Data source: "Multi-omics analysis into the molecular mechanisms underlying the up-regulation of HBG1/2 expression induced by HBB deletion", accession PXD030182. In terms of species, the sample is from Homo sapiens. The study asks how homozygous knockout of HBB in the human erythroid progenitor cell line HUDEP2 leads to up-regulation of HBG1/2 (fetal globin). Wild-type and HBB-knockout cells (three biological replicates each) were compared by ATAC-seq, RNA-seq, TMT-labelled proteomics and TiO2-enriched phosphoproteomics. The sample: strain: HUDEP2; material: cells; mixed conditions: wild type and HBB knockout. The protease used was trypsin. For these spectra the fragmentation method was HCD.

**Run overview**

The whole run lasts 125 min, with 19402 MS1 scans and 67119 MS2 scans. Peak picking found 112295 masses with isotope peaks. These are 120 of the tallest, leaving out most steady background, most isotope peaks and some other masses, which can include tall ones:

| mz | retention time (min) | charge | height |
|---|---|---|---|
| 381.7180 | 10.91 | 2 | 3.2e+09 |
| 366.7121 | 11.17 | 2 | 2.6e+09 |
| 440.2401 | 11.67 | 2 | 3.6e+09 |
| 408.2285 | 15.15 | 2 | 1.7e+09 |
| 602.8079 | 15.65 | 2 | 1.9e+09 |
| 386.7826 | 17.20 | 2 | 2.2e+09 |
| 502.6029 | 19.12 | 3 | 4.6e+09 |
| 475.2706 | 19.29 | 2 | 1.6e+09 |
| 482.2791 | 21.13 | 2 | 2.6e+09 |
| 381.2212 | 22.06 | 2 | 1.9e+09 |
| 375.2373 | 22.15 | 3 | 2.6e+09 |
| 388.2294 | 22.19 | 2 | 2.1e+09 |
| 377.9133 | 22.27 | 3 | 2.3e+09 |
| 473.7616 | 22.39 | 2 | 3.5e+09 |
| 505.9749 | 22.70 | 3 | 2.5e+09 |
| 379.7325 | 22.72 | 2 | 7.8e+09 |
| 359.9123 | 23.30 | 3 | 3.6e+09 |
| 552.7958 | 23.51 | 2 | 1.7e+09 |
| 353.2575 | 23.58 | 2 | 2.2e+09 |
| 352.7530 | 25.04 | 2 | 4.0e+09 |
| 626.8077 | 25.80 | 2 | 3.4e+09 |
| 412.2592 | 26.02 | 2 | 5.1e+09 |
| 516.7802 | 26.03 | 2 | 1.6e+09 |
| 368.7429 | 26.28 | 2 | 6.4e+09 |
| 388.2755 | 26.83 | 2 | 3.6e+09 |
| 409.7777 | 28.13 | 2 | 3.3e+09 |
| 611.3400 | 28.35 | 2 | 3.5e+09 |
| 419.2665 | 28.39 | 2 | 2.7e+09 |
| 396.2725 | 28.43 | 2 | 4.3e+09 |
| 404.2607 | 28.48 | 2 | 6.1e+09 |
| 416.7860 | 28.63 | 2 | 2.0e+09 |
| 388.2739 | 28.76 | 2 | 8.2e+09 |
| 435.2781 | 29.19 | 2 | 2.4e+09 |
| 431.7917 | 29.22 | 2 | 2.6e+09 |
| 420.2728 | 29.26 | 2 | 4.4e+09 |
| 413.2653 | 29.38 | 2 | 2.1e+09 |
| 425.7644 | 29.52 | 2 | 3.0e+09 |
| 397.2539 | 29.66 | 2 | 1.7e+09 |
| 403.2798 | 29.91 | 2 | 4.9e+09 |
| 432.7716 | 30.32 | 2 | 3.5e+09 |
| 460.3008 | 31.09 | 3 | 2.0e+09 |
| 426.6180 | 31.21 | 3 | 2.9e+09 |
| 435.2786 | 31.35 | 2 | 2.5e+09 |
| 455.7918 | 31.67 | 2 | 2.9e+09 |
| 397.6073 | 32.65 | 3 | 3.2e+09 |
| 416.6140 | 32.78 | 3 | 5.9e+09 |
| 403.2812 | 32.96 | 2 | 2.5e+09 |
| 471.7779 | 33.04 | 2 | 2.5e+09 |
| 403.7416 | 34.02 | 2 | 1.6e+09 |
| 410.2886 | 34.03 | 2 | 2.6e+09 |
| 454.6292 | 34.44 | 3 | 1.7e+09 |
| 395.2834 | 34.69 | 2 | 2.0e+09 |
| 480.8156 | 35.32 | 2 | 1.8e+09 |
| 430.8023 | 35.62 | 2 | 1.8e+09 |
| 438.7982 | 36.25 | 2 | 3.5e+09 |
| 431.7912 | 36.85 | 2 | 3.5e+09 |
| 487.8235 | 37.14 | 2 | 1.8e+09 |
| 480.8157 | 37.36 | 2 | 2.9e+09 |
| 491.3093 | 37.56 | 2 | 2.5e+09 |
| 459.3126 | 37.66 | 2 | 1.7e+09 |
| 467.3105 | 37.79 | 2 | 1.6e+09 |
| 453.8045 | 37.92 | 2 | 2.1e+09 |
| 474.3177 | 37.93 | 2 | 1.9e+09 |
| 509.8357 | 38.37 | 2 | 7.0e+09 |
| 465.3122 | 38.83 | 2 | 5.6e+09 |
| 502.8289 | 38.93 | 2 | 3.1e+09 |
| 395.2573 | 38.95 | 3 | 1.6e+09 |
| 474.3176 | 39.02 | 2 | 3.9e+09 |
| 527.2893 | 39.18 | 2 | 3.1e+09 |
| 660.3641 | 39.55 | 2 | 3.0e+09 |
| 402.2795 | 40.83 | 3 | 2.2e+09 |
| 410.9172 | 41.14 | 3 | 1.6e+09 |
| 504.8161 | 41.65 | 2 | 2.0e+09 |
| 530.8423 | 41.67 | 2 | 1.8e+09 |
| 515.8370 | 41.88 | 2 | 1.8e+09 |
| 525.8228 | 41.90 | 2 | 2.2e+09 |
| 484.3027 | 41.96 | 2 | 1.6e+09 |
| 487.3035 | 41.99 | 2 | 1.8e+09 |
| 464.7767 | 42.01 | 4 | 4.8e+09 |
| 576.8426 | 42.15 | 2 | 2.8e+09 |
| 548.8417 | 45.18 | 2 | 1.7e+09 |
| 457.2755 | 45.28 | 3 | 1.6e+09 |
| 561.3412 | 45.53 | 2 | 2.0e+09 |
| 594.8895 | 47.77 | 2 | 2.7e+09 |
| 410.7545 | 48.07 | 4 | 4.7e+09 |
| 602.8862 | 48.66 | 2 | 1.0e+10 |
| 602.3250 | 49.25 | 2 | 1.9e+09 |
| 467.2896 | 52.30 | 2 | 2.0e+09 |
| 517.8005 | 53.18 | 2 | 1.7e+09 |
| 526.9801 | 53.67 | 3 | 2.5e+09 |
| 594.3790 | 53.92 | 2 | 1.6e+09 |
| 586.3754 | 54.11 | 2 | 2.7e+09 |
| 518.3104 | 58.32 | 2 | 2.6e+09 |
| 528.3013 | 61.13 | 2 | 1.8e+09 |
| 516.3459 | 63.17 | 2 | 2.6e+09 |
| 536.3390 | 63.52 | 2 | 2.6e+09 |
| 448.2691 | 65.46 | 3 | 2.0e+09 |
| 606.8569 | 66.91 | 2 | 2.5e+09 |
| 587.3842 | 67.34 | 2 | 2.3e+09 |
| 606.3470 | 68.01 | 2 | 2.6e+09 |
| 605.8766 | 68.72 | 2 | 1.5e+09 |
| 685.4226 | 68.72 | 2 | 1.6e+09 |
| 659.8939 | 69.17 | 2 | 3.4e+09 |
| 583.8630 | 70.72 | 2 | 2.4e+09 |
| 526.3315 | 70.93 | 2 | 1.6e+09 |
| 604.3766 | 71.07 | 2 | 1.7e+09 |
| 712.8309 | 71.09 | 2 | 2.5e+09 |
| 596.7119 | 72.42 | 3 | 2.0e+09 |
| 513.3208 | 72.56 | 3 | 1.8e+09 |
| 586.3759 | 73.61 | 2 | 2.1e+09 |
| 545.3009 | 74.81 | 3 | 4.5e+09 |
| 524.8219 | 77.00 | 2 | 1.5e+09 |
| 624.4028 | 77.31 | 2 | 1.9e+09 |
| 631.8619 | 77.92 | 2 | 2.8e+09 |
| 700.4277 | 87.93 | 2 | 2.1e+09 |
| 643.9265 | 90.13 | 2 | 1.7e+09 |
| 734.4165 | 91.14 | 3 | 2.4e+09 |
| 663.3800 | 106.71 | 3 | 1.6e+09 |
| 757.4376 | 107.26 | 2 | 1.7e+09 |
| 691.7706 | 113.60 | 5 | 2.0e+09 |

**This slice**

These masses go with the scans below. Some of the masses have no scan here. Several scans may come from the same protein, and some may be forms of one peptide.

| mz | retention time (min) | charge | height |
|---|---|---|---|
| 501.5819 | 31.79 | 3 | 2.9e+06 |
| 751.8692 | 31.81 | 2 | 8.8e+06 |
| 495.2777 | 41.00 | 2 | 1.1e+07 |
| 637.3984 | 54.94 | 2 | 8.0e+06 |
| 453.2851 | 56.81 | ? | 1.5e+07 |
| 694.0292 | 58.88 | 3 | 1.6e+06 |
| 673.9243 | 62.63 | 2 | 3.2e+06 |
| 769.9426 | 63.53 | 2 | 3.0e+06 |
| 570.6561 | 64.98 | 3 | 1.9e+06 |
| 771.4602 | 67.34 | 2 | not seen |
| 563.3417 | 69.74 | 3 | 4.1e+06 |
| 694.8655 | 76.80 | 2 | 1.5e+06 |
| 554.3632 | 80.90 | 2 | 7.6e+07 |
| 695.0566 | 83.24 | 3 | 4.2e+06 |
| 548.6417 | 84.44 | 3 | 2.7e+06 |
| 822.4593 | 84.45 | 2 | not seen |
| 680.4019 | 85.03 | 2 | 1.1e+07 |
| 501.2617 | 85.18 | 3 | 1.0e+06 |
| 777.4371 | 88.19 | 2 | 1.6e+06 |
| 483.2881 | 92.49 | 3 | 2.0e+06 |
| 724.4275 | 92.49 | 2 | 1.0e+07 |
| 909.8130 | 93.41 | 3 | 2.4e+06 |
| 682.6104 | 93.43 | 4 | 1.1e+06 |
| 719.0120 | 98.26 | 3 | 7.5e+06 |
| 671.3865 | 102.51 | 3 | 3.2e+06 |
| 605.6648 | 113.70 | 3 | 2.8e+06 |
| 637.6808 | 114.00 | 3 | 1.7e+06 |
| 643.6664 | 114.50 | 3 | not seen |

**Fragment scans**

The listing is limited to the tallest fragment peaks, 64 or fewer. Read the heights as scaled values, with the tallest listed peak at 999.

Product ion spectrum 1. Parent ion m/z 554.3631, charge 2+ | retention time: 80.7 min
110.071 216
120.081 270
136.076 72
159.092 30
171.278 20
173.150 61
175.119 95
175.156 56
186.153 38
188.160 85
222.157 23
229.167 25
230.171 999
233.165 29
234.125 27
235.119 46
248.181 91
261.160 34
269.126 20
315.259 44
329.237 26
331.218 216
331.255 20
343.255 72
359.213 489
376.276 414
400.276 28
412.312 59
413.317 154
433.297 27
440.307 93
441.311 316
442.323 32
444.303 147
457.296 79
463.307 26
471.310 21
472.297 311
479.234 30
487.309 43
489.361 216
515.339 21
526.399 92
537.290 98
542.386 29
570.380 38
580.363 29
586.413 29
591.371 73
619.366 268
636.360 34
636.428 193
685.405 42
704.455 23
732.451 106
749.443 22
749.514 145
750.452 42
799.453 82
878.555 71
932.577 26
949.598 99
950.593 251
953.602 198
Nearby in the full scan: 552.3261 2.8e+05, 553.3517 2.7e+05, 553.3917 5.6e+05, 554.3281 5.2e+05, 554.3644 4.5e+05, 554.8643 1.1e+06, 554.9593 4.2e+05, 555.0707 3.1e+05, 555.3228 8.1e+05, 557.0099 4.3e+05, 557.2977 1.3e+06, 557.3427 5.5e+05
What each peak is: no assignments
Assignment: unassigned

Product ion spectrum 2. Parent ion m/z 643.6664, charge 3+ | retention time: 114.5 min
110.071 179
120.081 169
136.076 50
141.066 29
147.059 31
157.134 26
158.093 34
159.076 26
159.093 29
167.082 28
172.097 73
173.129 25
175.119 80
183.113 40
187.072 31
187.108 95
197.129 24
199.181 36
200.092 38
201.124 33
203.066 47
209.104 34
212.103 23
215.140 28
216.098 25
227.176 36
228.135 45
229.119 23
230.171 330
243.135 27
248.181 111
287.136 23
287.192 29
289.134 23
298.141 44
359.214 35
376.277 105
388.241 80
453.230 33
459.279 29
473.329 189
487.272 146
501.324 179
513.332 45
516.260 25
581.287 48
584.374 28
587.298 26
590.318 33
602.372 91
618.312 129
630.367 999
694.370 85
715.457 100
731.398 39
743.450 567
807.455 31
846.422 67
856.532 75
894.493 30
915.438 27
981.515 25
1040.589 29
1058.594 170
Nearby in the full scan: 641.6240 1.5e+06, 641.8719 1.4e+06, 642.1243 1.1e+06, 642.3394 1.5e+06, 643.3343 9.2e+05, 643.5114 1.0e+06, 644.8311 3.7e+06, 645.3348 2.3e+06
What each peak is: 175.12 y1, 453.23 y3, 581.29 y4, 694.37 y5, 807.46 y6, 894.49 y7, 981.52 y8, 359.21 b1, 487.27 b2, 618.31 b3, 731.40 b4, 846.42 b5, 158.09 y1-NH3, 289.13 y2-NH3, 459.28 a2, 590.32 a3, 120.08 imm(F), 230.17 cleaved tag
Assignment: [TMT6plex]-EQMLDTSSLLQFMR picked at isotope +1 (secure)
Protein: E3 ubiquitin-protein ligase RNF213 (RNF213, Q63HN8)

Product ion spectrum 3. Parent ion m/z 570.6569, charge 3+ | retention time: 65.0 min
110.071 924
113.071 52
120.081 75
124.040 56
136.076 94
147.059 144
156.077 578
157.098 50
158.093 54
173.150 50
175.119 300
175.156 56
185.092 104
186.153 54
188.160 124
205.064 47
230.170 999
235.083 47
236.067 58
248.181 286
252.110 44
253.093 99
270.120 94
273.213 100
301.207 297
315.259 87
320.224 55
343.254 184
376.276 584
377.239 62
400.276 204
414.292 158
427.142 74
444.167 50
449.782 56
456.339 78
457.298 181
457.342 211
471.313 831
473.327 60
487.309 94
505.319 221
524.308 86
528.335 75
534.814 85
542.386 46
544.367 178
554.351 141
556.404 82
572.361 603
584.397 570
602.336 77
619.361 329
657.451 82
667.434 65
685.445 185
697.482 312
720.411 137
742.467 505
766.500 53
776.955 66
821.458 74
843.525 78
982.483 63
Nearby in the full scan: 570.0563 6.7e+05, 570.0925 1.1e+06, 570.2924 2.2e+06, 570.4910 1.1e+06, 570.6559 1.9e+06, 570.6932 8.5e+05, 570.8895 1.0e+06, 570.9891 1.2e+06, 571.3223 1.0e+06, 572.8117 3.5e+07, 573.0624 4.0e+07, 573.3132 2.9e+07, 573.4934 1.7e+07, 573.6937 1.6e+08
What each peak is: 376.28 y1, 505.32 y2, 619.36 y3, 720.41 y4, 821.46 y5, 301.21 b1, 414.29 b2, 471.31 b3, 572.36 b4, 685.45 b5, 742.47 b6, 487.31 y2-H2O, 602.34 y3-NH3, 554.35 b4-H2O, 667.43 b5-H2O, 273.21 a1, 544.37 a4, 657.45 a5, 230.17 cleaved tag
Assignment: [TMT6plex]-ALGTLGM[Oxidation]TTNEK[TMT6plex] (secure)
Protein: E3 ubiquitin-protein ligase UBR4 (UBR4, Q5T4S7)

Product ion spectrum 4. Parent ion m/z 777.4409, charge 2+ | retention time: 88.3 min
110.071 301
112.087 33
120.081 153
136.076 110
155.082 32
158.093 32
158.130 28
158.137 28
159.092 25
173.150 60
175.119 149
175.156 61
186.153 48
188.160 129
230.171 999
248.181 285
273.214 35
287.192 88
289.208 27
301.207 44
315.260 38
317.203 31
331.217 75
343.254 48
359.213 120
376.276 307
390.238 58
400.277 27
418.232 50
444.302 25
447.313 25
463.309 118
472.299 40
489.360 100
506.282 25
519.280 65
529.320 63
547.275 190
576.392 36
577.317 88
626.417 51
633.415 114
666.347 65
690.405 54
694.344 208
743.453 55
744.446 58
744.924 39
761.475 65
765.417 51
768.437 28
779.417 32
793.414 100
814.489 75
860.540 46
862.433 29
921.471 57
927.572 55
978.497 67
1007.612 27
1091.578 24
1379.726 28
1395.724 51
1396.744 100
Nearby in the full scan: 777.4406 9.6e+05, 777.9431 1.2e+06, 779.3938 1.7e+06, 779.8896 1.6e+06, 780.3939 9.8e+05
What each peak is: 376.28 y1, 463.31 y2, 576.39 y3, 633.42 y4, 761.48 y5, 860.54 y6, 1007.61 y7, 287.19 b1, 418.23 b2, 547.28 b3, 694.34 b4, 793.41 b5, 921.47 b6, 978.50 b7, 1091.58 b8, 744.45 y5-NH3, 390.24 a2, 519.28 a3, 666.35 a4, 765.42 a5, 768.44 parent-H2O 2+, 120.08 imm(F), 230.17 cleaved tag
Assignment: [TMT6plex]-GMEFVQGLSK[TMT6plex] (secure)
Protein: E3 ubiquitin-protein ligase RNF213 (RNF213, Q63HN8)

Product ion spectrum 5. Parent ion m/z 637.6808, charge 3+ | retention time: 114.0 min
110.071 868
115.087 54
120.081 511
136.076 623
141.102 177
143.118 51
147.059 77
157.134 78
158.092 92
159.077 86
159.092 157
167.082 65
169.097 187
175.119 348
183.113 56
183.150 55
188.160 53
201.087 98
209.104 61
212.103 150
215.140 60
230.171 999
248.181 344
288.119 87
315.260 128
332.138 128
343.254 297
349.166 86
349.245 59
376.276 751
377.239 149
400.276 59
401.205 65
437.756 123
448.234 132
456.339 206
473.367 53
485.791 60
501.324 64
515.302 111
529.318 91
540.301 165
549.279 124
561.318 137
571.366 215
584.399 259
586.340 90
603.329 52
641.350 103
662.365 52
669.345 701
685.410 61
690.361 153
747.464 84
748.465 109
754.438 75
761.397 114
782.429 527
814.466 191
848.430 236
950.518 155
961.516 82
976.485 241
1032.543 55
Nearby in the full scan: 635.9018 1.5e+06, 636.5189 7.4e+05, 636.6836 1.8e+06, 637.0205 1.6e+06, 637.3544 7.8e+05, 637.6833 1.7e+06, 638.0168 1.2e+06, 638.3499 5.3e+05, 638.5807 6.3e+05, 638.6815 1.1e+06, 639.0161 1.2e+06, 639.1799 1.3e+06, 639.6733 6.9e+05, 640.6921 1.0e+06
What each peak is: 175.12 y1, 349.17 y2, 448.23 y3, 561.32 y4, 690.36 y5, 761.40 y6, 848.43 y7, 961.52 y8, 1032.54 y9, 377.24 b1, 540.30 b2, 669.35 b3, 782.43 b4, 950.52 b6, 158.09 y1-NH3, 332.14 y2-NH3, 349.25 a1, 641.35 a3, 754.44 a4, 288.12 internal-SAE, 401.21 internal-LSAE, 120.08 imm(F), 136.08 imm(Y), 230.17 cleaved tag
Assignment: [+229.1629]-FYELPALSAEIVC[+71.0371]R (probable)
Protein: E3 ubiquitin-protein ligase RNF213 (RNF213, Q63HN8)

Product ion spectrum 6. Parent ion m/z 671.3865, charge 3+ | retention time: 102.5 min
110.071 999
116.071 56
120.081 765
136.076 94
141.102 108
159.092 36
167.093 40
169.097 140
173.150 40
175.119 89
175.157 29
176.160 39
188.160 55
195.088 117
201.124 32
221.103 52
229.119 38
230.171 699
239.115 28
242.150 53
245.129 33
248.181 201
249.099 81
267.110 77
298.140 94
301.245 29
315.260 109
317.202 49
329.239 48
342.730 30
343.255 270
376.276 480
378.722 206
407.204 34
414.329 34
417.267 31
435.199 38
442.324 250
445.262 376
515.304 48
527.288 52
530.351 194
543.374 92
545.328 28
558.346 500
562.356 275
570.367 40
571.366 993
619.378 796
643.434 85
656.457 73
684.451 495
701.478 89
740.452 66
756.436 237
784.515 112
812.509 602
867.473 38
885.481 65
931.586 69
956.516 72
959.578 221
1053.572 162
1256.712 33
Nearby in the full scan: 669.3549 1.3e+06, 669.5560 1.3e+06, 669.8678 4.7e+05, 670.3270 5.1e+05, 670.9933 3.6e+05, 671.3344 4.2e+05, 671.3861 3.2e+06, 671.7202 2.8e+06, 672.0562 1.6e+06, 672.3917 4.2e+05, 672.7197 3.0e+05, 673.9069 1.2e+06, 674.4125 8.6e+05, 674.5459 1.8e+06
What each peak is: 376.28 y1, 562.36 y2, 619.38 y3, 756.44 y4, 378.72 y4 2+, 885.48 y5, 956.52 y6, 1053.57 y7, 527.29 y7 2+, 343.26 b1, 442.32 b2, 571.37 b3, 684.45 b4, 812.51 b5, 959.58 b6, 1256.71 b9, 545.33 y2-NH3, 867.47 y5-H2O, 315.26 a1, 414.33 a2, 543.37 a3, 656.46 a4, 784.52 a5, 931.59 a6, 141.10 internal-PA-CO, 167.09 internal-HG-CO, 169.10 internal-PA, 195.09 internal-HG, 201.12 internal-VE-CO, 229.12 internal-VE, 239.12 internal-EH-CO, 242.15 internal-IQ, 245.13 internal-FP, 249.10 internal-EH-H2O, 267.11 internal-EH, 298.14 internal-PAE, 435.20 internal-PAEH, 110.07 imm(H), 120.08 imm(F), 159.09 imm(W), 230.17 cleaved tag
Assignment: [TMT6plex]-LVEIQFPAEHGWK[TMT6plex] (secure)
Protein: E3 ubiquitin-protein ligase RNF213 (RNF213, Q63HN8)

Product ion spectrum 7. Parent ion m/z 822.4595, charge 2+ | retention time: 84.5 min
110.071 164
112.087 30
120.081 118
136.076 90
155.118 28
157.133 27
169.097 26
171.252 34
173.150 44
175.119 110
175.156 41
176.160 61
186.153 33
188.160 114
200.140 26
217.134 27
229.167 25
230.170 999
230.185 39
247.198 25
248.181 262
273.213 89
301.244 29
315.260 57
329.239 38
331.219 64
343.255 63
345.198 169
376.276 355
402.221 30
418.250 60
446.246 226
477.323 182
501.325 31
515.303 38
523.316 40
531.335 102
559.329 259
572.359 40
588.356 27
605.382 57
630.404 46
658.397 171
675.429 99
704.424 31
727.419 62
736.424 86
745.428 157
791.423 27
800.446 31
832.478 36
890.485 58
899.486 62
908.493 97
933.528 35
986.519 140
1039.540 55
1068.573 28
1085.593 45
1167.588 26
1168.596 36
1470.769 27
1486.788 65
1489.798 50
What each peak is: 376.28 y1, 477.32 y2, 605.38 y3, 736.42 y4, 899.49 y5, 986.52 y6, 1085.59 y7, 345.20 b1, 446.25 b2, 559.33 b3, 658.40 b4, 745.43 b5, 908.49 b6, 1039.54 b7, 1167.59 b8, 588.36 y3-NH3, 727.42 b5-H2O, 890.49 b6-H2O, 418.25 a2, 531.34 a3, 630.40 a4, 136.08 imm(Y), 230.17 cleaved tag, 1168.60 b8 M+1
Assignment: [TMT6plex]-DTLVSYMQTK[TMT6plex] (secure)
Protein: E3 ubiquitin-protein ligase RNF213 (RNF213, Q63HN8)

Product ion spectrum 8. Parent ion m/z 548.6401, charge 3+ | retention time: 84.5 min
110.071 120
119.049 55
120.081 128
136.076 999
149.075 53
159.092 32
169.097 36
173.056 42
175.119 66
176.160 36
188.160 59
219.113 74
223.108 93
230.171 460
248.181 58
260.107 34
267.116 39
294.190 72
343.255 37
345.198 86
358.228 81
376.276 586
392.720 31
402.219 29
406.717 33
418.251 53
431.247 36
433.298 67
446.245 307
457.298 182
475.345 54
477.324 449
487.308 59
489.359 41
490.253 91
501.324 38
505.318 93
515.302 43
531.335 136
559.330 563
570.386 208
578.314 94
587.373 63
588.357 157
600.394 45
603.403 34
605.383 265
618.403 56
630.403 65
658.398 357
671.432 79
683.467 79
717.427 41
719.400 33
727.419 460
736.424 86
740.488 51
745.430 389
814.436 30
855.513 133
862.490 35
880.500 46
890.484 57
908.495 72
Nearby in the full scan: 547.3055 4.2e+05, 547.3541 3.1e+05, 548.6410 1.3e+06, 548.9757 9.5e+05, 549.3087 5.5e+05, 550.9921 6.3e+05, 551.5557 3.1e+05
The same neutral mass as scan 7, in a different charge state and at about the same time. The peaks in common include that scan's b3, b4, b5, b6, y1, y2, y3 and y4.
What each peak is: 376.28 y1, 477.32 y2, 605.38 y3, 736.42 y4, 345.20 b1, 446.25 b2, 559.33 b3, 658.40 b4, 745.43 b5, 908.50 b6, 587.37 y3-H2O, 588.36 y3-NH3, 294.19 y3-H2O 2+, 719.40 y4-NH3, 727.42 b5-H2O, 890.48 b6-H2O, 418.25 a2, 531.34 a3, 630.40 a4, 880.50 a6, 260.11 internal-MQ, 136.08 imm(Y), 230.17 cleaved tag
Assignment: [TMT6plex]-DTLVSYMQTK[TMT6plex] (secure)
Protein: E3 ubiquitin-protein ligase RNF213 (RNF213, Q63HN8)

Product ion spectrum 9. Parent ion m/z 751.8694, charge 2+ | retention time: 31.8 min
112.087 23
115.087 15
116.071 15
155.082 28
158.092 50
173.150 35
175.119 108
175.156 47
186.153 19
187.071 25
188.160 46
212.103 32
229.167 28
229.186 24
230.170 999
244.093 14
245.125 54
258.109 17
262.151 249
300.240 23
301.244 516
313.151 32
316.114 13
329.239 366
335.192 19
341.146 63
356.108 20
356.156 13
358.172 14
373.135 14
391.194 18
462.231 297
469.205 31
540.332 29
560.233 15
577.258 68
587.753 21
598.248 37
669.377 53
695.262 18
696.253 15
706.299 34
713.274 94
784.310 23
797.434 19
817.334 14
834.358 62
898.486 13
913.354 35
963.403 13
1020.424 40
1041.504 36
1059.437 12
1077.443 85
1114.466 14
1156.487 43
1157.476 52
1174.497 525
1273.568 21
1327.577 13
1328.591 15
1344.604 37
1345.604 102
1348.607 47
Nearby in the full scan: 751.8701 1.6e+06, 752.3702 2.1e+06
What each peak is: 175.12 y1, 262.15 y2, 391.19 y3, 462.23 y4, 577.26 y5, 706.30 y6, 834.36 y7, 963.40 y8, 1020.42 y9, 1077.44 y10, 1174.50 y11, 587.75 y11 2+, 329.24 b1, 540.33 b4, 669.38 b5, 797.43 b6, 1041.50 b8, 158.09 y1-NH3, 245.13 y2-NH3, 560.23 y5-NH3, 817.33 y7-NH3, 1059.44 y10-H2O, 1156.49 y11-H2O, 1157.48 y11-NH3, 301.24 a1, 155.08 internal-PG, 187.07 internal-GE, 212.10 internal-PGG, 244.09 internal-GGE, 258.11 internal-EQ, 316.11 internal-EDA, 341.15 internal-PGGE, 373.14 internal-QED, 469.21 internal-PGGEQ, 598.25 internal-PGGEQE, 112.09 imm(R-NH3), 230.17 cleaved tag
Assignment: [TMT6plex]-VPGGEQEDAESR (secure)
Protein: E3 ubiquitin-protein ligase RNF213 (RNF213, Q63HN8)

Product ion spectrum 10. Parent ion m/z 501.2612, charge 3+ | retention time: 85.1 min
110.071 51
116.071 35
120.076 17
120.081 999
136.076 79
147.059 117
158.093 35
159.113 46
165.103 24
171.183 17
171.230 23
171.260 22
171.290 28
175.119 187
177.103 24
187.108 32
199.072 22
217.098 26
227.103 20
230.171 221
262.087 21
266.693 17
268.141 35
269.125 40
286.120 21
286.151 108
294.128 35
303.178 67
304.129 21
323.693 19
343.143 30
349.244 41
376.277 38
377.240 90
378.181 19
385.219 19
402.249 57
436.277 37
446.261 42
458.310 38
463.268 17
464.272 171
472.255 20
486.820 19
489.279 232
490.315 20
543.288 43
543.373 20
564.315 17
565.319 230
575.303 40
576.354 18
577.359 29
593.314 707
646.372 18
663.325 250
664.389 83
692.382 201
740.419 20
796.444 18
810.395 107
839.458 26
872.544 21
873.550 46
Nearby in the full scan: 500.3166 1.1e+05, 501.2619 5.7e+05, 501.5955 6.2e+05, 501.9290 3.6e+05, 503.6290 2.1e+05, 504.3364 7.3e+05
What each peak is: 175.12 y1, 303.18 y2, 402.25 y3, 489.28 y4, 663.33 y5, 810.40 y6, 377.24 b1, 464.27 b2, 593.31 b3, 692.38 b4, 839.46 b5, 158.09 y1-NH3, 286.15 y2-NH3, 385.22 y3-NH3, 472.26 y4-NH3, 446.26 b2-H2O, 575.30 b3-H2O, 349.24 a1, 436.28 a2, 565.32 a3, 664.39 a4, 159.11 internal-SV-CO, 187.11 internal-SV, 262.09 internal-C[+71.0371]S, 120.08 imm(F), 230.17 cleaved tag
Assignment: [+229.1629]-FSEVFC[+71.0371]SVQR (probable)
Protein: E3 ubiquitin-protein ligase RNF213 (RNF213, Q63HN8)

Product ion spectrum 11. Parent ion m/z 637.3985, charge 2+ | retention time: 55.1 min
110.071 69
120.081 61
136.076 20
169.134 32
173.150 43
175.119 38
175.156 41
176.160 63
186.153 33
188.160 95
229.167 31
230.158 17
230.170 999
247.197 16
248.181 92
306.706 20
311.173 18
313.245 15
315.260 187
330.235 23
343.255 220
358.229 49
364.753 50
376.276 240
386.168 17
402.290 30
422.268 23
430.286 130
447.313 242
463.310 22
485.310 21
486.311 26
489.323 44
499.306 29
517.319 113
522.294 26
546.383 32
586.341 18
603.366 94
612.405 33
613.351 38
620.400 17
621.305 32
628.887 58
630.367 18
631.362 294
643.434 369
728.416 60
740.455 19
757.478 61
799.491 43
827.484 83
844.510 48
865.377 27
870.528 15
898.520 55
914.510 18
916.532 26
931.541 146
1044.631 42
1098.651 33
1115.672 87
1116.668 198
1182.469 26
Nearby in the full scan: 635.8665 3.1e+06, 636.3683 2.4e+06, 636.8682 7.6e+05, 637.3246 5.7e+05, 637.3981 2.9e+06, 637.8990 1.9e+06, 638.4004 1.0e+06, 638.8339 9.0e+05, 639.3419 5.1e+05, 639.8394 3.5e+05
What each peak is: 376.28 y1, 447.31 y2, 546.38 y3, 643.43 y4, 757.48 y5, 844.51 y6, 931.54 y7, 343.26 b1, 430.29 b2, 517.32 b3, 631.36 b4, 728.42 b5, 827.48 b6, 898.52 b7, 740.46 y5-NH3, 914.51 y7-NH3, 499.31 b3-H2O, 613.35 b4-H2O, 315.26 a1, 402.29 a2, 489.32 a3, 603.37 a4, 799.49 a6, 870.53 a7, 628.89 parent-NH3 2+, 311.17 internal-NPV, 386.17 internal-SSNP, 230.17 cleaved tag
Assignment: [TMT6plex]-ISSNPVAK[TMT6plex] (secure)
Protein: E3 ubiquitin-protein ligase RNF213 (RNF213, Q63HN8)

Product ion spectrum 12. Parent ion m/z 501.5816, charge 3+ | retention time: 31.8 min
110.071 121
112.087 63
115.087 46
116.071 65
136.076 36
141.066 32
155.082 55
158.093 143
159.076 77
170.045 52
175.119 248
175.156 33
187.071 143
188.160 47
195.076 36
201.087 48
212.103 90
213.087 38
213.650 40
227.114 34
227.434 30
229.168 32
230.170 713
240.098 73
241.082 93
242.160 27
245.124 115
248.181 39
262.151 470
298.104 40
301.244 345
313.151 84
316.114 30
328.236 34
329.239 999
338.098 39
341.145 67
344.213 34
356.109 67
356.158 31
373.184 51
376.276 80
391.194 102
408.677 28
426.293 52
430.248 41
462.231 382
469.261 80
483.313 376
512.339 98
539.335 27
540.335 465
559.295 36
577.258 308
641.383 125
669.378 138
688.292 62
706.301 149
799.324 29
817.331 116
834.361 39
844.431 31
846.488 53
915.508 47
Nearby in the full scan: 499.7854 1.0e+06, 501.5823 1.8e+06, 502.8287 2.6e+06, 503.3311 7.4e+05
Same neutral mass as scan 9, at another charge and at about the same time. Shared peaks include scan 9's b5, y1, y2, y3, y4, y5, y6 and y7.
What each peak is: 175.12 y1, 262.15 y2, 391.19 y3, 462.23 y4, 577.26 y5, 706.30 y6, 834.36 y7, 329.24 b1, 426.29 b2, 483.31 b3, 540.34 b4, 669.38 b5, 158.09 y1-NH3, 245.12 y2-NH3, 373.18 y3-H2O, 688.29 y6-H2O, 817.33 y7-NH3, 408.68 y7-H2O 2+, 301.24 a1, 512.34 a4, 641.38 a5, 155.08 internal-PG, 159.08 internal-GE-CO, 187.07 internal-GE, 201.09 internal-AE, 212.10 internal-PGG, 298.10 internal-EDA-H2O, 316.11 internal-EDA, 341.15 internal-PGGE, 112.09 imm(R-NH3), 230.17 cleaved tag
Assignment: [TMT6plex]-VPGGEQEDAESR (secure)
Protein: E3 ubiquitin-protein ligase RNF213 (RNF213, Q63HN8)

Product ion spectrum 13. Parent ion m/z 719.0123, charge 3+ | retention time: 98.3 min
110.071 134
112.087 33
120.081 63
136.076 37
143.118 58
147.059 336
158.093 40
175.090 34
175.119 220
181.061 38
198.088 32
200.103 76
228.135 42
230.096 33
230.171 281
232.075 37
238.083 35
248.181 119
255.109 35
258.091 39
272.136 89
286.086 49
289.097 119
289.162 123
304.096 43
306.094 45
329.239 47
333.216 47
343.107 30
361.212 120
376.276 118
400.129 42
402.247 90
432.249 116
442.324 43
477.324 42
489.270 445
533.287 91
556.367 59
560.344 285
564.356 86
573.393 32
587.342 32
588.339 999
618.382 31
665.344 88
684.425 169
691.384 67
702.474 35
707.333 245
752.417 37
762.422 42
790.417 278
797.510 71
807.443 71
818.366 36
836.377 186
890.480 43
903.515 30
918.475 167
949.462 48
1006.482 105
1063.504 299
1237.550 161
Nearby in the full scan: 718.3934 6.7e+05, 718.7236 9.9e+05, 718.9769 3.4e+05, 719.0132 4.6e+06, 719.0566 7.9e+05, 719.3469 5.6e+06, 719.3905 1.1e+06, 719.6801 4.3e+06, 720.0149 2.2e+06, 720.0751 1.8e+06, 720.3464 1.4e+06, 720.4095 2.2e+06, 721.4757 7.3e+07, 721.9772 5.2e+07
What each peak is: 175.12 y1, 289.16 y2, 402.25 y3, 533.29 y4, 707.33 y5, 836.38 y6, 949.46 y7, 1006.48 y8, 1063.50 y9, 1237.55 y10, 361.21 b1, 432.25 b2, 489.27 b3, 588.34 b4, 790.42 b6, 918.48 b7, 158.09 y1-NH3, 272.14 y2-NH3, 818.37 y6-H2O, 333.22 a1, 560.34 a4, 762.42 a6, 890.48 a7, 200.10 internal-AQ, 228.14 internal-LN, 232.08 internal-C[+71.0371]G, 286.09 internal-EC[+71.0371]-H2O, 289.10 internal-C[+71.0371]GG, 304.10 internal-EC[+71.0371], 306.09 internal-C[+71.0371]M, 112.09 imm(R-NH3), 230.17 cleaved tag
Assignment: [+229.1629]-MAGVMAQC[+71.0371]GGLEC[+71.0371]MLNR (probable)
Protein: E3 ubiquitin-protein ligase UBR4 (UBR4, Q5T4S7)
Further peaks fit a co-eluting peptide: [TMT6plex]-VINQILTEM[Oxidation]DGMSTK[TMT6plex]/3 at m/z 718.73, with 376.28 y1, 442.32 b2, 477.32 y2, 556.37 b3, 564.36 y3, 684.43 b4, 752.42 y5, 797.51 b5

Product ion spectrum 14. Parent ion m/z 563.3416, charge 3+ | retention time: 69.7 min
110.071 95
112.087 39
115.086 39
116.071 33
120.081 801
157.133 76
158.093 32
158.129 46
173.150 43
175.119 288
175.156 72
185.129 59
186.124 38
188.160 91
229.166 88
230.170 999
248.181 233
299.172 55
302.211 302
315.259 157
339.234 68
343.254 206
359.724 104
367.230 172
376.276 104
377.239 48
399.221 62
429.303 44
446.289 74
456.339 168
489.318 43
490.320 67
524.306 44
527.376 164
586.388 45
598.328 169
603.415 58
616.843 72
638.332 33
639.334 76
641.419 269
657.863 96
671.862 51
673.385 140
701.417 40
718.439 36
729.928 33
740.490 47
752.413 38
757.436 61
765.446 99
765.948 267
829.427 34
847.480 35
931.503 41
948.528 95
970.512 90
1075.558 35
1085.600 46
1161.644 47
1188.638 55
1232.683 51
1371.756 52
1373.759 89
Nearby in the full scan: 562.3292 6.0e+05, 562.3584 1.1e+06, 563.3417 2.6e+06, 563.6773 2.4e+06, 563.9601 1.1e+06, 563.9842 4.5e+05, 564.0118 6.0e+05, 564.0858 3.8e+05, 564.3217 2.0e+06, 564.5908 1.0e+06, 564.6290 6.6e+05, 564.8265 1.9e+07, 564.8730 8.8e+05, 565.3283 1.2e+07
What each peak is: 175.12 y1, 603.42 y3, 302.21 y3 2+, 718.44 y4, 359.72 y4 2+, 847.48 y5, 948.53 y6, 524.31 y7 2+, 1161.64 y8, 1232.68 y9, 616.84 y9 2+, 673.39 y10 2+, 343.25 b1, 456.34 b2, 527.38 b3, 641.42 b4, 740.49 b5, 1085.60 b8, 158.09 y1-NH3, 586.39 y3-NH3, 701.42 y4-NH3, 931.50 y6-NH3, 315.26 a1, 299.17 internal-LAN, 112.09 imm(R-NH3), 230.17 cleaved tag
Assignment: [TMT6plex]-ILANVTEDAK[TMT6plex]R (secure)
Protein: E3 ubiquitin-protein ligase RNF213 (RNF213, Q63HN8)

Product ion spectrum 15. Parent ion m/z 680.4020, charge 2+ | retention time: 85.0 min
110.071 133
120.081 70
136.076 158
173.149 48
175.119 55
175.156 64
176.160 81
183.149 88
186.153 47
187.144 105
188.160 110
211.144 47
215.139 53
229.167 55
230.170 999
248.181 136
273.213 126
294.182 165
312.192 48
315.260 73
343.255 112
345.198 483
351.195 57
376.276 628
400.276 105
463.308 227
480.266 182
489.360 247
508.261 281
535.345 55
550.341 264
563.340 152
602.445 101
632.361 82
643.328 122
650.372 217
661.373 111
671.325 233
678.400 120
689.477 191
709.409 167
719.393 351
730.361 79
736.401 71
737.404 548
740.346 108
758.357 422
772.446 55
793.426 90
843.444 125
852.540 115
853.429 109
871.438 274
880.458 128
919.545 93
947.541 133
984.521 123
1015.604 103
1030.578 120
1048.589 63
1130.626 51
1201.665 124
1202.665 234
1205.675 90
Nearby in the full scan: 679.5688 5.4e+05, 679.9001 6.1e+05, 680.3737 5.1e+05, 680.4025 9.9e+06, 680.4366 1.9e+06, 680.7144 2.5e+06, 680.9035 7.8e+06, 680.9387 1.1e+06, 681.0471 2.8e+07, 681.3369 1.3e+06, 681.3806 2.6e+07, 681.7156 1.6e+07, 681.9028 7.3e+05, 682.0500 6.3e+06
What each peak is: 376.28 y1, 489.36 y2, 602.45 y3, 689.48 y4, 852.54 y5, 1015.60 y6, 345.20 b1, 508.26 b2, 671.33 b3, 758.36 b4, 871.44 b5, 984.52 b6, 740.35 b4-H2O, 853.43 b5-H2O, 480.27 a2, 643.33 a3, 730.36 a4, 843.44 a5, 136.08 imm(Y), 230.17 cleaved tag
Assignment: [TMT6plex]-DYYSLIK[TMT6plex] (secure)
Protein: E3 ubiquitin-protein ligase RNF213 (RNF213, Q63HN8)
Further peaks fit a co-eluting peptide: [TMT6plex]-IGYSSPLTLSDQSSK[TMT6plex]/3 at m/z 681.05, with 400.28 b2, 463.31 y2, 550.34 y3, 563.34 b3, 650.37 b4, 678.40 y4, 737.40 b5, 793.43 y5, 880.46 y6, 947.54 b7, 1048.59 b8

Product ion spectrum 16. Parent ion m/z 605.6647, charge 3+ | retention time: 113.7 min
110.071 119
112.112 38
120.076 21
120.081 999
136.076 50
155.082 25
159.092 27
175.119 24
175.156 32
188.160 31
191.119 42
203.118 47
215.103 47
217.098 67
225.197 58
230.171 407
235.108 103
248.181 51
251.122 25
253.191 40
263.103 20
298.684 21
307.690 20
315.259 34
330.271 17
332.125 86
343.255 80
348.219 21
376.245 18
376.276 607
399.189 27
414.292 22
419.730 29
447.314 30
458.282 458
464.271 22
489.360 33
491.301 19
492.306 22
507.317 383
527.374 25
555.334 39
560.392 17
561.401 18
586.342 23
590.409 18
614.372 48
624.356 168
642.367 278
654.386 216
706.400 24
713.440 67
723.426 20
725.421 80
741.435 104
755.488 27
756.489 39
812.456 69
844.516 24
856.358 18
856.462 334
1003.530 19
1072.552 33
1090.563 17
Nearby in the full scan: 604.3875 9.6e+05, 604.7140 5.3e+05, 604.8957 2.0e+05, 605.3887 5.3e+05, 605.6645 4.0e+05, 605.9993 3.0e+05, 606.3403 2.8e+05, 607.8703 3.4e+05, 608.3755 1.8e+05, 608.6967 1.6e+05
What each peak is: 376.28 y1, 507.32 y2, 654.39 y3, 725.42 y4, 812.46 y5, 343.26 b1, 458.28 b2, 555.33 b3, 642.37 b4, 741.44 b5, 856.46 b6, 1003.53 b7, 1090.56 b8, 624.36 b4-H2O, 723.43 b5-H2O, 1072.55 b8-H2O, 315.26 a1, 614.37 a4, 713.44 a5, 215.10 internal-VD, 217.10 internal-FS-H2O, 235.11 internal-FS, 263.10 internal-DF, 399.19 internal-DPSV, 120.08 imm(F), 230.17 cleaved tag
Assignment: [TMT6plex]-LDPSVDFSAFMK[TMT6plex] (secure)
Protein: E3 ubiquitin-protein ligase RNF213 (RNF213, Q63HN8)

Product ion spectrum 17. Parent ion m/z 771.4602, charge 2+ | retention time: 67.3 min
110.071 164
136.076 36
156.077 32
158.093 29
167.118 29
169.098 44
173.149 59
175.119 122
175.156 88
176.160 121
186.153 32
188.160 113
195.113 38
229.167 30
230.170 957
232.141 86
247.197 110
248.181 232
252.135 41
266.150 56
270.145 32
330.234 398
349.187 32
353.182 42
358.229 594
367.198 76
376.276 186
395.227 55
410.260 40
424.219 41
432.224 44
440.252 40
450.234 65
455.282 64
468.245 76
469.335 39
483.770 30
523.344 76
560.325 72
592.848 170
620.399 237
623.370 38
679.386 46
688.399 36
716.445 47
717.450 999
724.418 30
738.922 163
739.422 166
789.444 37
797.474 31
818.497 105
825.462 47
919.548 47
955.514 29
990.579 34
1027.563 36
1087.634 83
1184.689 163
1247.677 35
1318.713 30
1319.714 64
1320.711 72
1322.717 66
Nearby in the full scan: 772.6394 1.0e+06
What each peak is: 376.28 y1, 523.34 y2, 620.40 y3, 717.45 y4, 818.50 y5, 919.55 y6, 990.58 y7, 1087.63 y8, 1184.69 y9, 592.85 y9 2+, 358.23 b1, 455.28 b2, 623.37 b4, 724.42 b5, 825.46 b6, 330.23 a1, 797.47 a6, 167.12 internal-PP-CO, 169.10 internal-PA, 195.11 internal-PP, 252.14 internal-PAT-H2O, 266.15 internal-PPA, 270.15 internal-PAT, 367.20 internal-PPAT, 468.25 internal-PPATT, 230.17 cleaved tag
Assignment: [TMT6plex]-QPPATTPPFK[TMT6plex] (secure)
Protein: E3 ubiquitin-protein ligase RNF213 (RNF213, Q63HN8)

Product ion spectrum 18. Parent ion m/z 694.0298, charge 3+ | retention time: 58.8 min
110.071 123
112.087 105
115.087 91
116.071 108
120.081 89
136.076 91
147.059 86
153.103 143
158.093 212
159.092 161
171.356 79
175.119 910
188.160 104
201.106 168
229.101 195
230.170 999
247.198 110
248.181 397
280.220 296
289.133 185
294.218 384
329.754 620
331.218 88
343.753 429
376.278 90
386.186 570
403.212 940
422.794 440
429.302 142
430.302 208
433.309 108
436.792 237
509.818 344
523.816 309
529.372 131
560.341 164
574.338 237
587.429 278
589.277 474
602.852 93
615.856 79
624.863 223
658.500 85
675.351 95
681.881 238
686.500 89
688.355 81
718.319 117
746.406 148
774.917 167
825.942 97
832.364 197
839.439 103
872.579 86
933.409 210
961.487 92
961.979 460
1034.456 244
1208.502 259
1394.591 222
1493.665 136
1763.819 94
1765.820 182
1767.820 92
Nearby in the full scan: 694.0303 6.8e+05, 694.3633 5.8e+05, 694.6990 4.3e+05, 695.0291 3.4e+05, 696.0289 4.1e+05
What each peak is: 175.12 y1, 403.21 y3, 589.28 y5, 718.32 y6, 832.36 y7, 933.41 y8, 1034.46 y9, 1208.50 y10, 1394.59 y11, 1493.67 y12, 587.43 b1, 294.22 b1 2+, 686.50 b2, 343.75 b2 2+, 872.58 b3, 436.79 b3 2+, 523.82 b4 2+, 574.34 b5 2+, 624.86 b6 2+, 681.88 b7 2+, 746.41 b8 2+, 774.92 b9 2+, 839.44 b10 2+, 158.09 y1-NH3, 289.13 y2-NH3, 386.19 y3-NH3, 615.86 b6-H2O 2+, 658.50 a2, 688.36 parent-NH3 3+, 201.11 internal-PM-CO, 229.10 internal-PM, 112.09 imm(R-NH3), 159.09 imm(W), 230.17 cleaved tag
Assignment: [+229.1629]-K[+229.1629]VWC[+71.0371]TTNEGEPMR (probable)
Protein: E3 ubiquitin-protein ligase UBR4 (UBR4, Q5T4S7)

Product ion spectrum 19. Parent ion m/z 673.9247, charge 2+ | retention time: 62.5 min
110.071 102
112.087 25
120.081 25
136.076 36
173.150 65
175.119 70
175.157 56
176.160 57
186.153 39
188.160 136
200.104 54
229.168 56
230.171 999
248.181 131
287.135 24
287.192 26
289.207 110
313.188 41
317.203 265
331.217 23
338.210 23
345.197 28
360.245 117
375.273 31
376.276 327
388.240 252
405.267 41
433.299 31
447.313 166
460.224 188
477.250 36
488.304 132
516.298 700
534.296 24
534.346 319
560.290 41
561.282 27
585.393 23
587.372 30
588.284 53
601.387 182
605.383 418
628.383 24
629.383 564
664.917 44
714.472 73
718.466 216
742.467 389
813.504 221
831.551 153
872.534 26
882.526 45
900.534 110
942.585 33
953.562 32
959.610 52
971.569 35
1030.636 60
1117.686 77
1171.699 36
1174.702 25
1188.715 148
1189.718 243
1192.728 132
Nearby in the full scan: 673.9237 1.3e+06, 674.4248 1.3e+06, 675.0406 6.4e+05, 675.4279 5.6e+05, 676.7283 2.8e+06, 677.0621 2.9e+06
What each peak is: 376.28 y1, 447.31 y2, 534.35 y3, 605.38 y4, 718.47 y5, 831.55 y6, 959.61 y7, 317.20 b1, 388.24 b2, 516.30 b3, 629.38 b4, 742.47 b5, 813.50 b6, 900.53 b7, 971.57 b8, 587.37 y4-H2O, 942.59 y7-NH3, 882.53 b7-H2O, 953.56 b8-H2O, 289.21 a1, 360.25 a2, 488.30 a3, 601.39 a4, 714.47 a5, 664.92 parent-H2O 2+, 200.10 internal-AQ, 313.19 internal-AQL, 230.17 cleaved tag
Assignment: [TMT6plex]-SAQLIASAK[TMT6plex] (secure)
Protein: E3 ubiquitin-protein ligase RNF213 (RNF213, Q63HN8)

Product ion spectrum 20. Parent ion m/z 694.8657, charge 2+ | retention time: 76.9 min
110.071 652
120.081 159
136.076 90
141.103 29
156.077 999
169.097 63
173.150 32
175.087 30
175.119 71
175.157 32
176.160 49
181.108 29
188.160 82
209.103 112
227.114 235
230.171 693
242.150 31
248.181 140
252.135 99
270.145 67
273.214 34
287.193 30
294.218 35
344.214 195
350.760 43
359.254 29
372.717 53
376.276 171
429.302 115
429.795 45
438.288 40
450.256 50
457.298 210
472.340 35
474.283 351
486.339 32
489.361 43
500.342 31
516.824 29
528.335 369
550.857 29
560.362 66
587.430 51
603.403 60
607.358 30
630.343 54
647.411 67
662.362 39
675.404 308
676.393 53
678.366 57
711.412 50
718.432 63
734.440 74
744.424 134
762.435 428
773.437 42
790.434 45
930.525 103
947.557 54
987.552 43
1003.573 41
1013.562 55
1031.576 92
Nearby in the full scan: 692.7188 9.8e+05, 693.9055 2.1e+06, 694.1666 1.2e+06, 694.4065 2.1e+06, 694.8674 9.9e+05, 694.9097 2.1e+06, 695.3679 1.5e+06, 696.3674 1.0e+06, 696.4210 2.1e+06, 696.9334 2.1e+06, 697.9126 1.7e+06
What each peak is: 156.08 y1, 227.11 y2, 344.21 b1, 457.30 b2, 528.34 b3, 675.40 b4, 762.44 b5, 930.53 b7, 1031.58 b8, 209.10 y2-H2O, 744.42 b5-H2O, 1013.56 b8-H2O, 429.30 a2, 500.34 a3, 647.41 a4, 734.44 a5, 1003.57 a8, 141.10 internal-PA-CO, 169.10 internal-PA, 252.14 internal-PAT-H2O, 270.15 internal-PAT, 110.07 imm(H), 120.08 imm(F), 230.17 cleaved tag
Assignment: [TMT6plex]-NLAFSPATMAH (secure)
Protein: E3 ubiquitin-protein ligase RNF213 (RNF213, Q63HN8)

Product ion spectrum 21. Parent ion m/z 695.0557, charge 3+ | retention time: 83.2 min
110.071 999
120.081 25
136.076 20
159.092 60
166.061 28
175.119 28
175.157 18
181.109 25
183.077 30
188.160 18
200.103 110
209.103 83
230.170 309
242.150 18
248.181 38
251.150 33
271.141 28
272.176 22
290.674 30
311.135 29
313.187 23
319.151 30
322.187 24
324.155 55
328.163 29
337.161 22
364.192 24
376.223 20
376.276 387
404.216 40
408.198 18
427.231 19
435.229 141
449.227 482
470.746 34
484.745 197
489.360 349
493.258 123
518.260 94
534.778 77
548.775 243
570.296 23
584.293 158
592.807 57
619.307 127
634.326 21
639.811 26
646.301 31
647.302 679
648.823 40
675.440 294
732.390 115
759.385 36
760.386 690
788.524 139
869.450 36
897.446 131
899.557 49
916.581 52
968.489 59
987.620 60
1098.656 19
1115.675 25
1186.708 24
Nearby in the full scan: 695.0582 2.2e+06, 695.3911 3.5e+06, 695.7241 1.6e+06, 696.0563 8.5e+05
What each peak is: 376.28 y1, 489.36 y2, 675.44 y3, 788.52 y4, 916.58 y5, 987.62 y6, 1115.68 y7, 1186.71 y8, 404.22 b1, 518.26 b2, 647.30 b3, 760.39 b4, 897.45 b5, 449.23 b5 2+, 968.49 b6, 484.75 b6 2+, 548.78 b7 2+, 584.29 b8 2+, 899.56 y5-NH3, 1098.66 y7-NH3, 639.81 b9-NH3 2+, 376.22 a1, 619.31 a3, 732.39 a4, 869.45 a5, 181.11 internal-HA-CO, 200.10 internal-AQ, 209.10 internal-HA, 242.15 internal-QL, 251.15 internal-IH, 271.14 internal-AQA, 313.19 internal-AQL, 322.19 internal-IHA, 328.16 internal-QAQ, 337.16 internal-HAQ, 408.20 internal-HAQA, 110.07 imm(H), 159.09 imm(W), 230.17 cleaved tag
Assignment: [+229.1629]-C[+71.0371]NEIHAQAQLWLK[+229.1629] (probable)
Protein: E3 ubiquitin-protein ligase UBR4 (UBR4, Q5T4S7)

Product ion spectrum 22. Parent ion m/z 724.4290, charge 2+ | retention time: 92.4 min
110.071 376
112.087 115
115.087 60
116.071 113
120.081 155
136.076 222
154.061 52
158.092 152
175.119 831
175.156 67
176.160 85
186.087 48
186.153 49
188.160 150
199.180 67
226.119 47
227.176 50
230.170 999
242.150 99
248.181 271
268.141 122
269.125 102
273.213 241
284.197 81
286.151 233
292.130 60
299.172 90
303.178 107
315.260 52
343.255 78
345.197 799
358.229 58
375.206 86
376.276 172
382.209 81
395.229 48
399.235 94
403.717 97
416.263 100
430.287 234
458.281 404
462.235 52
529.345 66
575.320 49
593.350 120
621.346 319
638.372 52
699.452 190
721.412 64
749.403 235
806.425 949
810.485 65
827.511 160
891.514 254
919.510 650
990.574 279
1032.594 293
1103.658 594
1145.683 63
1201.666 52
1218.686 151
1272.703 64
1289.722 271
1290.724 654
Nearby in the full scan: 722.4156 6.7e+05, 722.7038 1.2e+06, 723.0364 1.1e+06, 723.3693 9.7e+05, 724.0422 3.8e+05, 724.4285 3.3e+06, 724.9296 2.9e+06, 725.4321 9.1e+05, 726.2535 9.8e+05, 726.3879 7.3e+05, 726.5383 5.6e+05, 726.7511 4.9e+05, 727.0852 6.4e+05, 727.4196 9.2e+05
What each peak is: 175.12 y1, 303.18 y2, 416.26 y3, 529.35 y4, 699.45 y6, 827.51 y7, 990.57 y8, 1103.66 y9, 345.20 b1, 458.28 b2, 621.35 b3, 749.40 b4, 806.43 b5, 919.51 b6, 1032.59 b7, 1145.68 b8, 158.09 y1-NH3, 286.15 y2-NH3, 399.24 y3-NH3, 810.49 y7-NH3, 430.29 a2, 593.35 a3, 721.41 a4, 891.51 a6, 186.09 internal-QG, 199.18 internal-LL-CO, 227.18 internal-LL, 242.15 internal-LQ, 284.20 internal-GLL, 292.13 internal-YQ, 299.17 internal-QGL, 462.24 internal-LYQG, 112.09 imm(R-NH3), 136.08 imm(Y), 230.17 cleaved tag
Assignment: [TMT6plex]-DLYQGLLLQR (secure)
Protein: E3 ubiquitin-protein ligase RNF213 (RNF213, Q63HN8)

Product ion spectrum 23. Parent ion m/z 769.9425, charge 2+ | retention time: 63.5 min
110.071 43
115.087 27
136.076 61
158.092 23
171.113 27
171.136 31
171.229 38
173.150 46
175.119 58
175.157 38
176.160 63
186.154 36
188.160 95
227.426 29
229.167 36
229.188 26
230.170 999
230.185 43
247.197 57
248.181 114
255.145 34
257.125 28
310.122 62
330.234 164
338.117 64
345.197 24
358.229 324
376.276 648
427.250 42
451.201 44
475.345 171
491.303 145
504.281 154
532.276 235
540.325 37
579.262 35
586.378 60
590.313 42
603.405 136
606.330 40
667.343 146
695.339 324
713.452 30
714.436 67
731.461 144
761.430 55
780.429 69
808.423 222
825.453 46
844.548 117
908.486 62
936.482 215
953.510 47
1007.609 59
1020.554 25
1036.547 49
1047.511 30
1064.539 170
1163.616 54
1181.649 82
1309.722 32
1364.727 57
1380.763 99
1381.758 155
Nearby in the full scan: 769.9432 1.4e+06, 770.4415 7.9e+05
What each peak is: 376.28 y1, 475.35 y2, 603.41 y3, 731.46 y4, 844.55 y5, 1007.61 y6, 1181.65 y7, 358.23 b1, 532.28 b2, 695.34 b3, 808.42 b4, 936.48 b5, 1064.54 b6, 1163.62 b7, 586.38 y3-NH3, 713.45 y4-H2O, 714.44 y4-NH3, 1047.51 b6-NH3, 330.23 a1, 504.28 a2, 667.34 a3, 780.43 a4, 908.49 a5, 1036.55 a6, 761.43 parent-NH3 2+, 257.13 internal-QQ, 310.12 internal-C[+71.0371]Y-CO, 338.12 internal-C[+71.0371]Y, 451.20 internal-C[+71.0371]YL, 579.26 internal-C[+71.0371]YLQ, 136.08 imm(Y), 230.17 cleaved tag
Assignment: [+229.1629]-QC[+71.0371]YLQQVK[+229.1629] (probable)
Protein: E3 ubiquitin-protein ligase RNF213 (RNF213, Q63HN8)

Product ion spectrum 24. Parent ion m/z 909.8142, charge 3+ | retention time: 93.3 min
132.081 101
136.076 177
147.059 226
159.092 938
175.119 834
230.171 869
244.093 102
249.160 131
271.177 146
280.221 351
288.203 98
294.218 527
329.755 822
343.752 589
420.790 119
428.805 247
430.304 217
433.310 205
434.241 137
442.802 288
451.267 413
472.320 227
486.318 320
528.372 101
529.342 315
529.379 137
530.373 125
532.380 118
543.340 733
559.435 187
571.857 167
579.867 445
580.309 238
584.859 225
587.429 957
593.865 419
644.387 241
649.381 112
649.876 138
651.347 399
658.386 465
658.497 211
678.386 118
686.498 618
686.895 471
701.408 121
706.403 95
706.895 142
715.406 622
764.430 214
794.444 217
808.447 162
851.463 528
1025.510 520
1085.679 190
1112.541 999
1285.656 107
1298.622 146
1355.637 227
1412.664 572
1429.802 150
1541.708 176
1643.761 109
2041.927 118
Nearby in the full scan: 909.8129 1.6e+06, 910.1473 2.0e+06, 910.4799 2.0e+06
What each peak is: 175.12 y1, 288.20 y2, 451.27 y3, 580.31 y4, 651.35 y5, 764.43 y6, 851.46 y7, 1025.51 y8, 1112.54 y9, 1298.62 y10, 1355.64 y11, 1412.66 y12, 1541.71 y13, 2041.93 y18, 587.43 b1, 294.22 b1 2+, 686.50 b2, 343.75 b2 2+, 442.80 b4 2+, 486.32 b5 2+, 1085.68 b6, 543.34 b6 2+, 593.87 b7 2+, 658.39 b8 2+, 686.90 b9 2+, 1429.80 b10, 715.41 b10 2+, 808.45 b11 2+, 271.18 y2-NH3, 434.24 y3-NH3, 584.86 b7-H2O 2+, 649.38 b8-H2O 2+, 649.88 b8-NH3 2+, 678.39 b9-NH3 2+, 706.40 b10-H2O 2+, 706.90 b10-NH3 2+, 559.44 a1, 658.50 a2, 244.09 internal-EGG, 136.08 imm(Y), 159.09 imm(W), 230.17 cleaved tag
Assignment: [+229.1629]-K[+229.1629]VPTSNTEGGWSC[+71.0371]SLAEYIR (probable)
Protein: E3 ubiquitin-protein ligase UBR4 (UBR4, Q5T4S7)

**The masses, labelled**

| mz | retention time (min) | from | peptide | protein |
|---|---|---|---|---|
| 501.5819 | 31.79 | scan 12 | [TMT6plex]-VPGGEQEDAESR | RNF213 |
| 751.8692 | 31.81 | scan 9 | [TMT6plex]-VPGGEQEDAESR | RNF213 |
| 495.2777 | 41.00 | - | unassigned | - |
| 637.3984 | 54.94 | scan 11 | [TMT6plex]-ISSNPVAK[TMT6plex] | RNF213 |
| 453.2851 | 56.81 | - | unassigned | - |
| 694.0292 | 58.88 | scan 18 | [+229.1629]-K[+229.1629]VWC[+71.0371]TTNEGEPMR | UBR4 |
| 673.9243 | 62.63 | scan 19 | [TMT6plex]-SAQLIASAK[TMT6plex] | RNF213 |
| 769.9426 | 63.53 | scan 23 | [+229.1629]-QC[+71.0371]YLQQVK[+229.1629] | RNF213 |
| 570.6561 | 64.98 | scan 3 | [TMT6plex]-ALGTLGM[Oxidation]TTNEK[TMT6plex] | UBR4 |
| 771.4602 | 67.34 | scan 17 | [TMT6plex]-QPPATTPPFK[TMT6plex] | RNF213 |
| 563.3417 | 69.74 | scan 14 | [TMT6plex]-ILANVTEDAK[TMT6plex]R | RNF213 |
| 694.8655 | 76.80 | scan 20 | [TMT6plex]-NLAFSPATMAH | RNF213 |
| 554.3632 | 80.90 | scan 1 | unassigned | - |
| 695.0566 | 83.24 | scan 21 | [+229.1629]-C[+71.0371]NEIHAQAQLWLK[+229.1629] | UBR4 |
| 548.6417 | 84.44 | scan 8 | [TMT6plex]-DTLVSYMQTK[TMT6plex] | RNF213 |
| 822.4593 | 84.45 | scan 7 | [TMT6plex]-DTLVSYMQTK[TMT6plex] | RNF213 |
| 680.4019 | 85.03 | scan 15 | [TMT6plex]-DYYSLIK[TMT6plex] | RNF213 |
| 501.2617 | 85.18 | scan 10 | [+229.1629]-FSEVFC[+71.0371]SVQR | RNF213 |
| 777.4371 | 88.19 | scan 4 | [TMT6plex]-GMEFVQGLSK[TMT6plex] | RNF213 |
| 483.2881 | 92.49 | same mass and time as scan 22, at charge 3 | [TMT6plex]-DLYQGLLLQR | RNF213 |
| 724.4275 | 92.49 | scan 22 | [TMT6plex]-DLYQGLLLQR | RNF213 |
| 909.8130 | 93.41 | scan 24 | [+229.1629]-K[+229.1629]VPTSNTEGGWSC[+71.0371]SLAEYIR | UBR4 |
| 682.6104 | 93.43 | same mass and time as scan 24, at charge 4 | [+229.1629]-K[+229.1629]VPTSNTEGGWSC[+71.0371]SLAEYIR | UBR4 |
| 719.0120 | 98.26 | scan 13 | [+229.1629]-MAGVMAQC[+71.0371]GGLEC[+71.0371]MLNR | UBR4 |
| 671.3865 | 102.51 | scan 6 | [TMT6plex]-LVEIQFPAEHGWK[TMT6plex] | RNF213 |
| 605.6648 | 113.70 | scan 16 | [TMT6plex]-LDPSVDFSAFMK[TMT6plex] | RNF213 |
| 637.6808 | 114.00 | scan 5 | [+229.1629]-FYELPALSAEIVC[+71.0371]R | RNF213 |
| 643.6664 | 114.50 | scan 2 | [TMT6plex]-EQMLDTSSLLQFMR picked at isotope +1 | RNF213 |

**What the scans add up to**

- Scans 2, 4, 5, 6, 7, 8, 9, 10, 11, 12, 14, 15, 16, 17, 19, 20, 22 and 23: 16 peptides of E3 ubiquitin-protein ligase RNF213 (RNF213, Q63HN8). These scans cover residues 298-307, 732-745, 864-877, 942-954, 1070-1080, 1479-1490, 1609-1618, 2349-2358, 2955-2961, 3029-3040, 3387-3395, 4257-4264, 4288-4297, 4467-4477, 4709-4716 and 5160-5169 of its 5207 residues.
- Scans 3, 13, 18, 21 and 24: 5 peptides of E3 ubiquitin-protein ligase UBR4 (UBR4, Q5T4S7). These scans cover residues 4049-4061, 4427-4439, 4475-4491, 4803-4814 and 5109-5128 of its 5183 residues.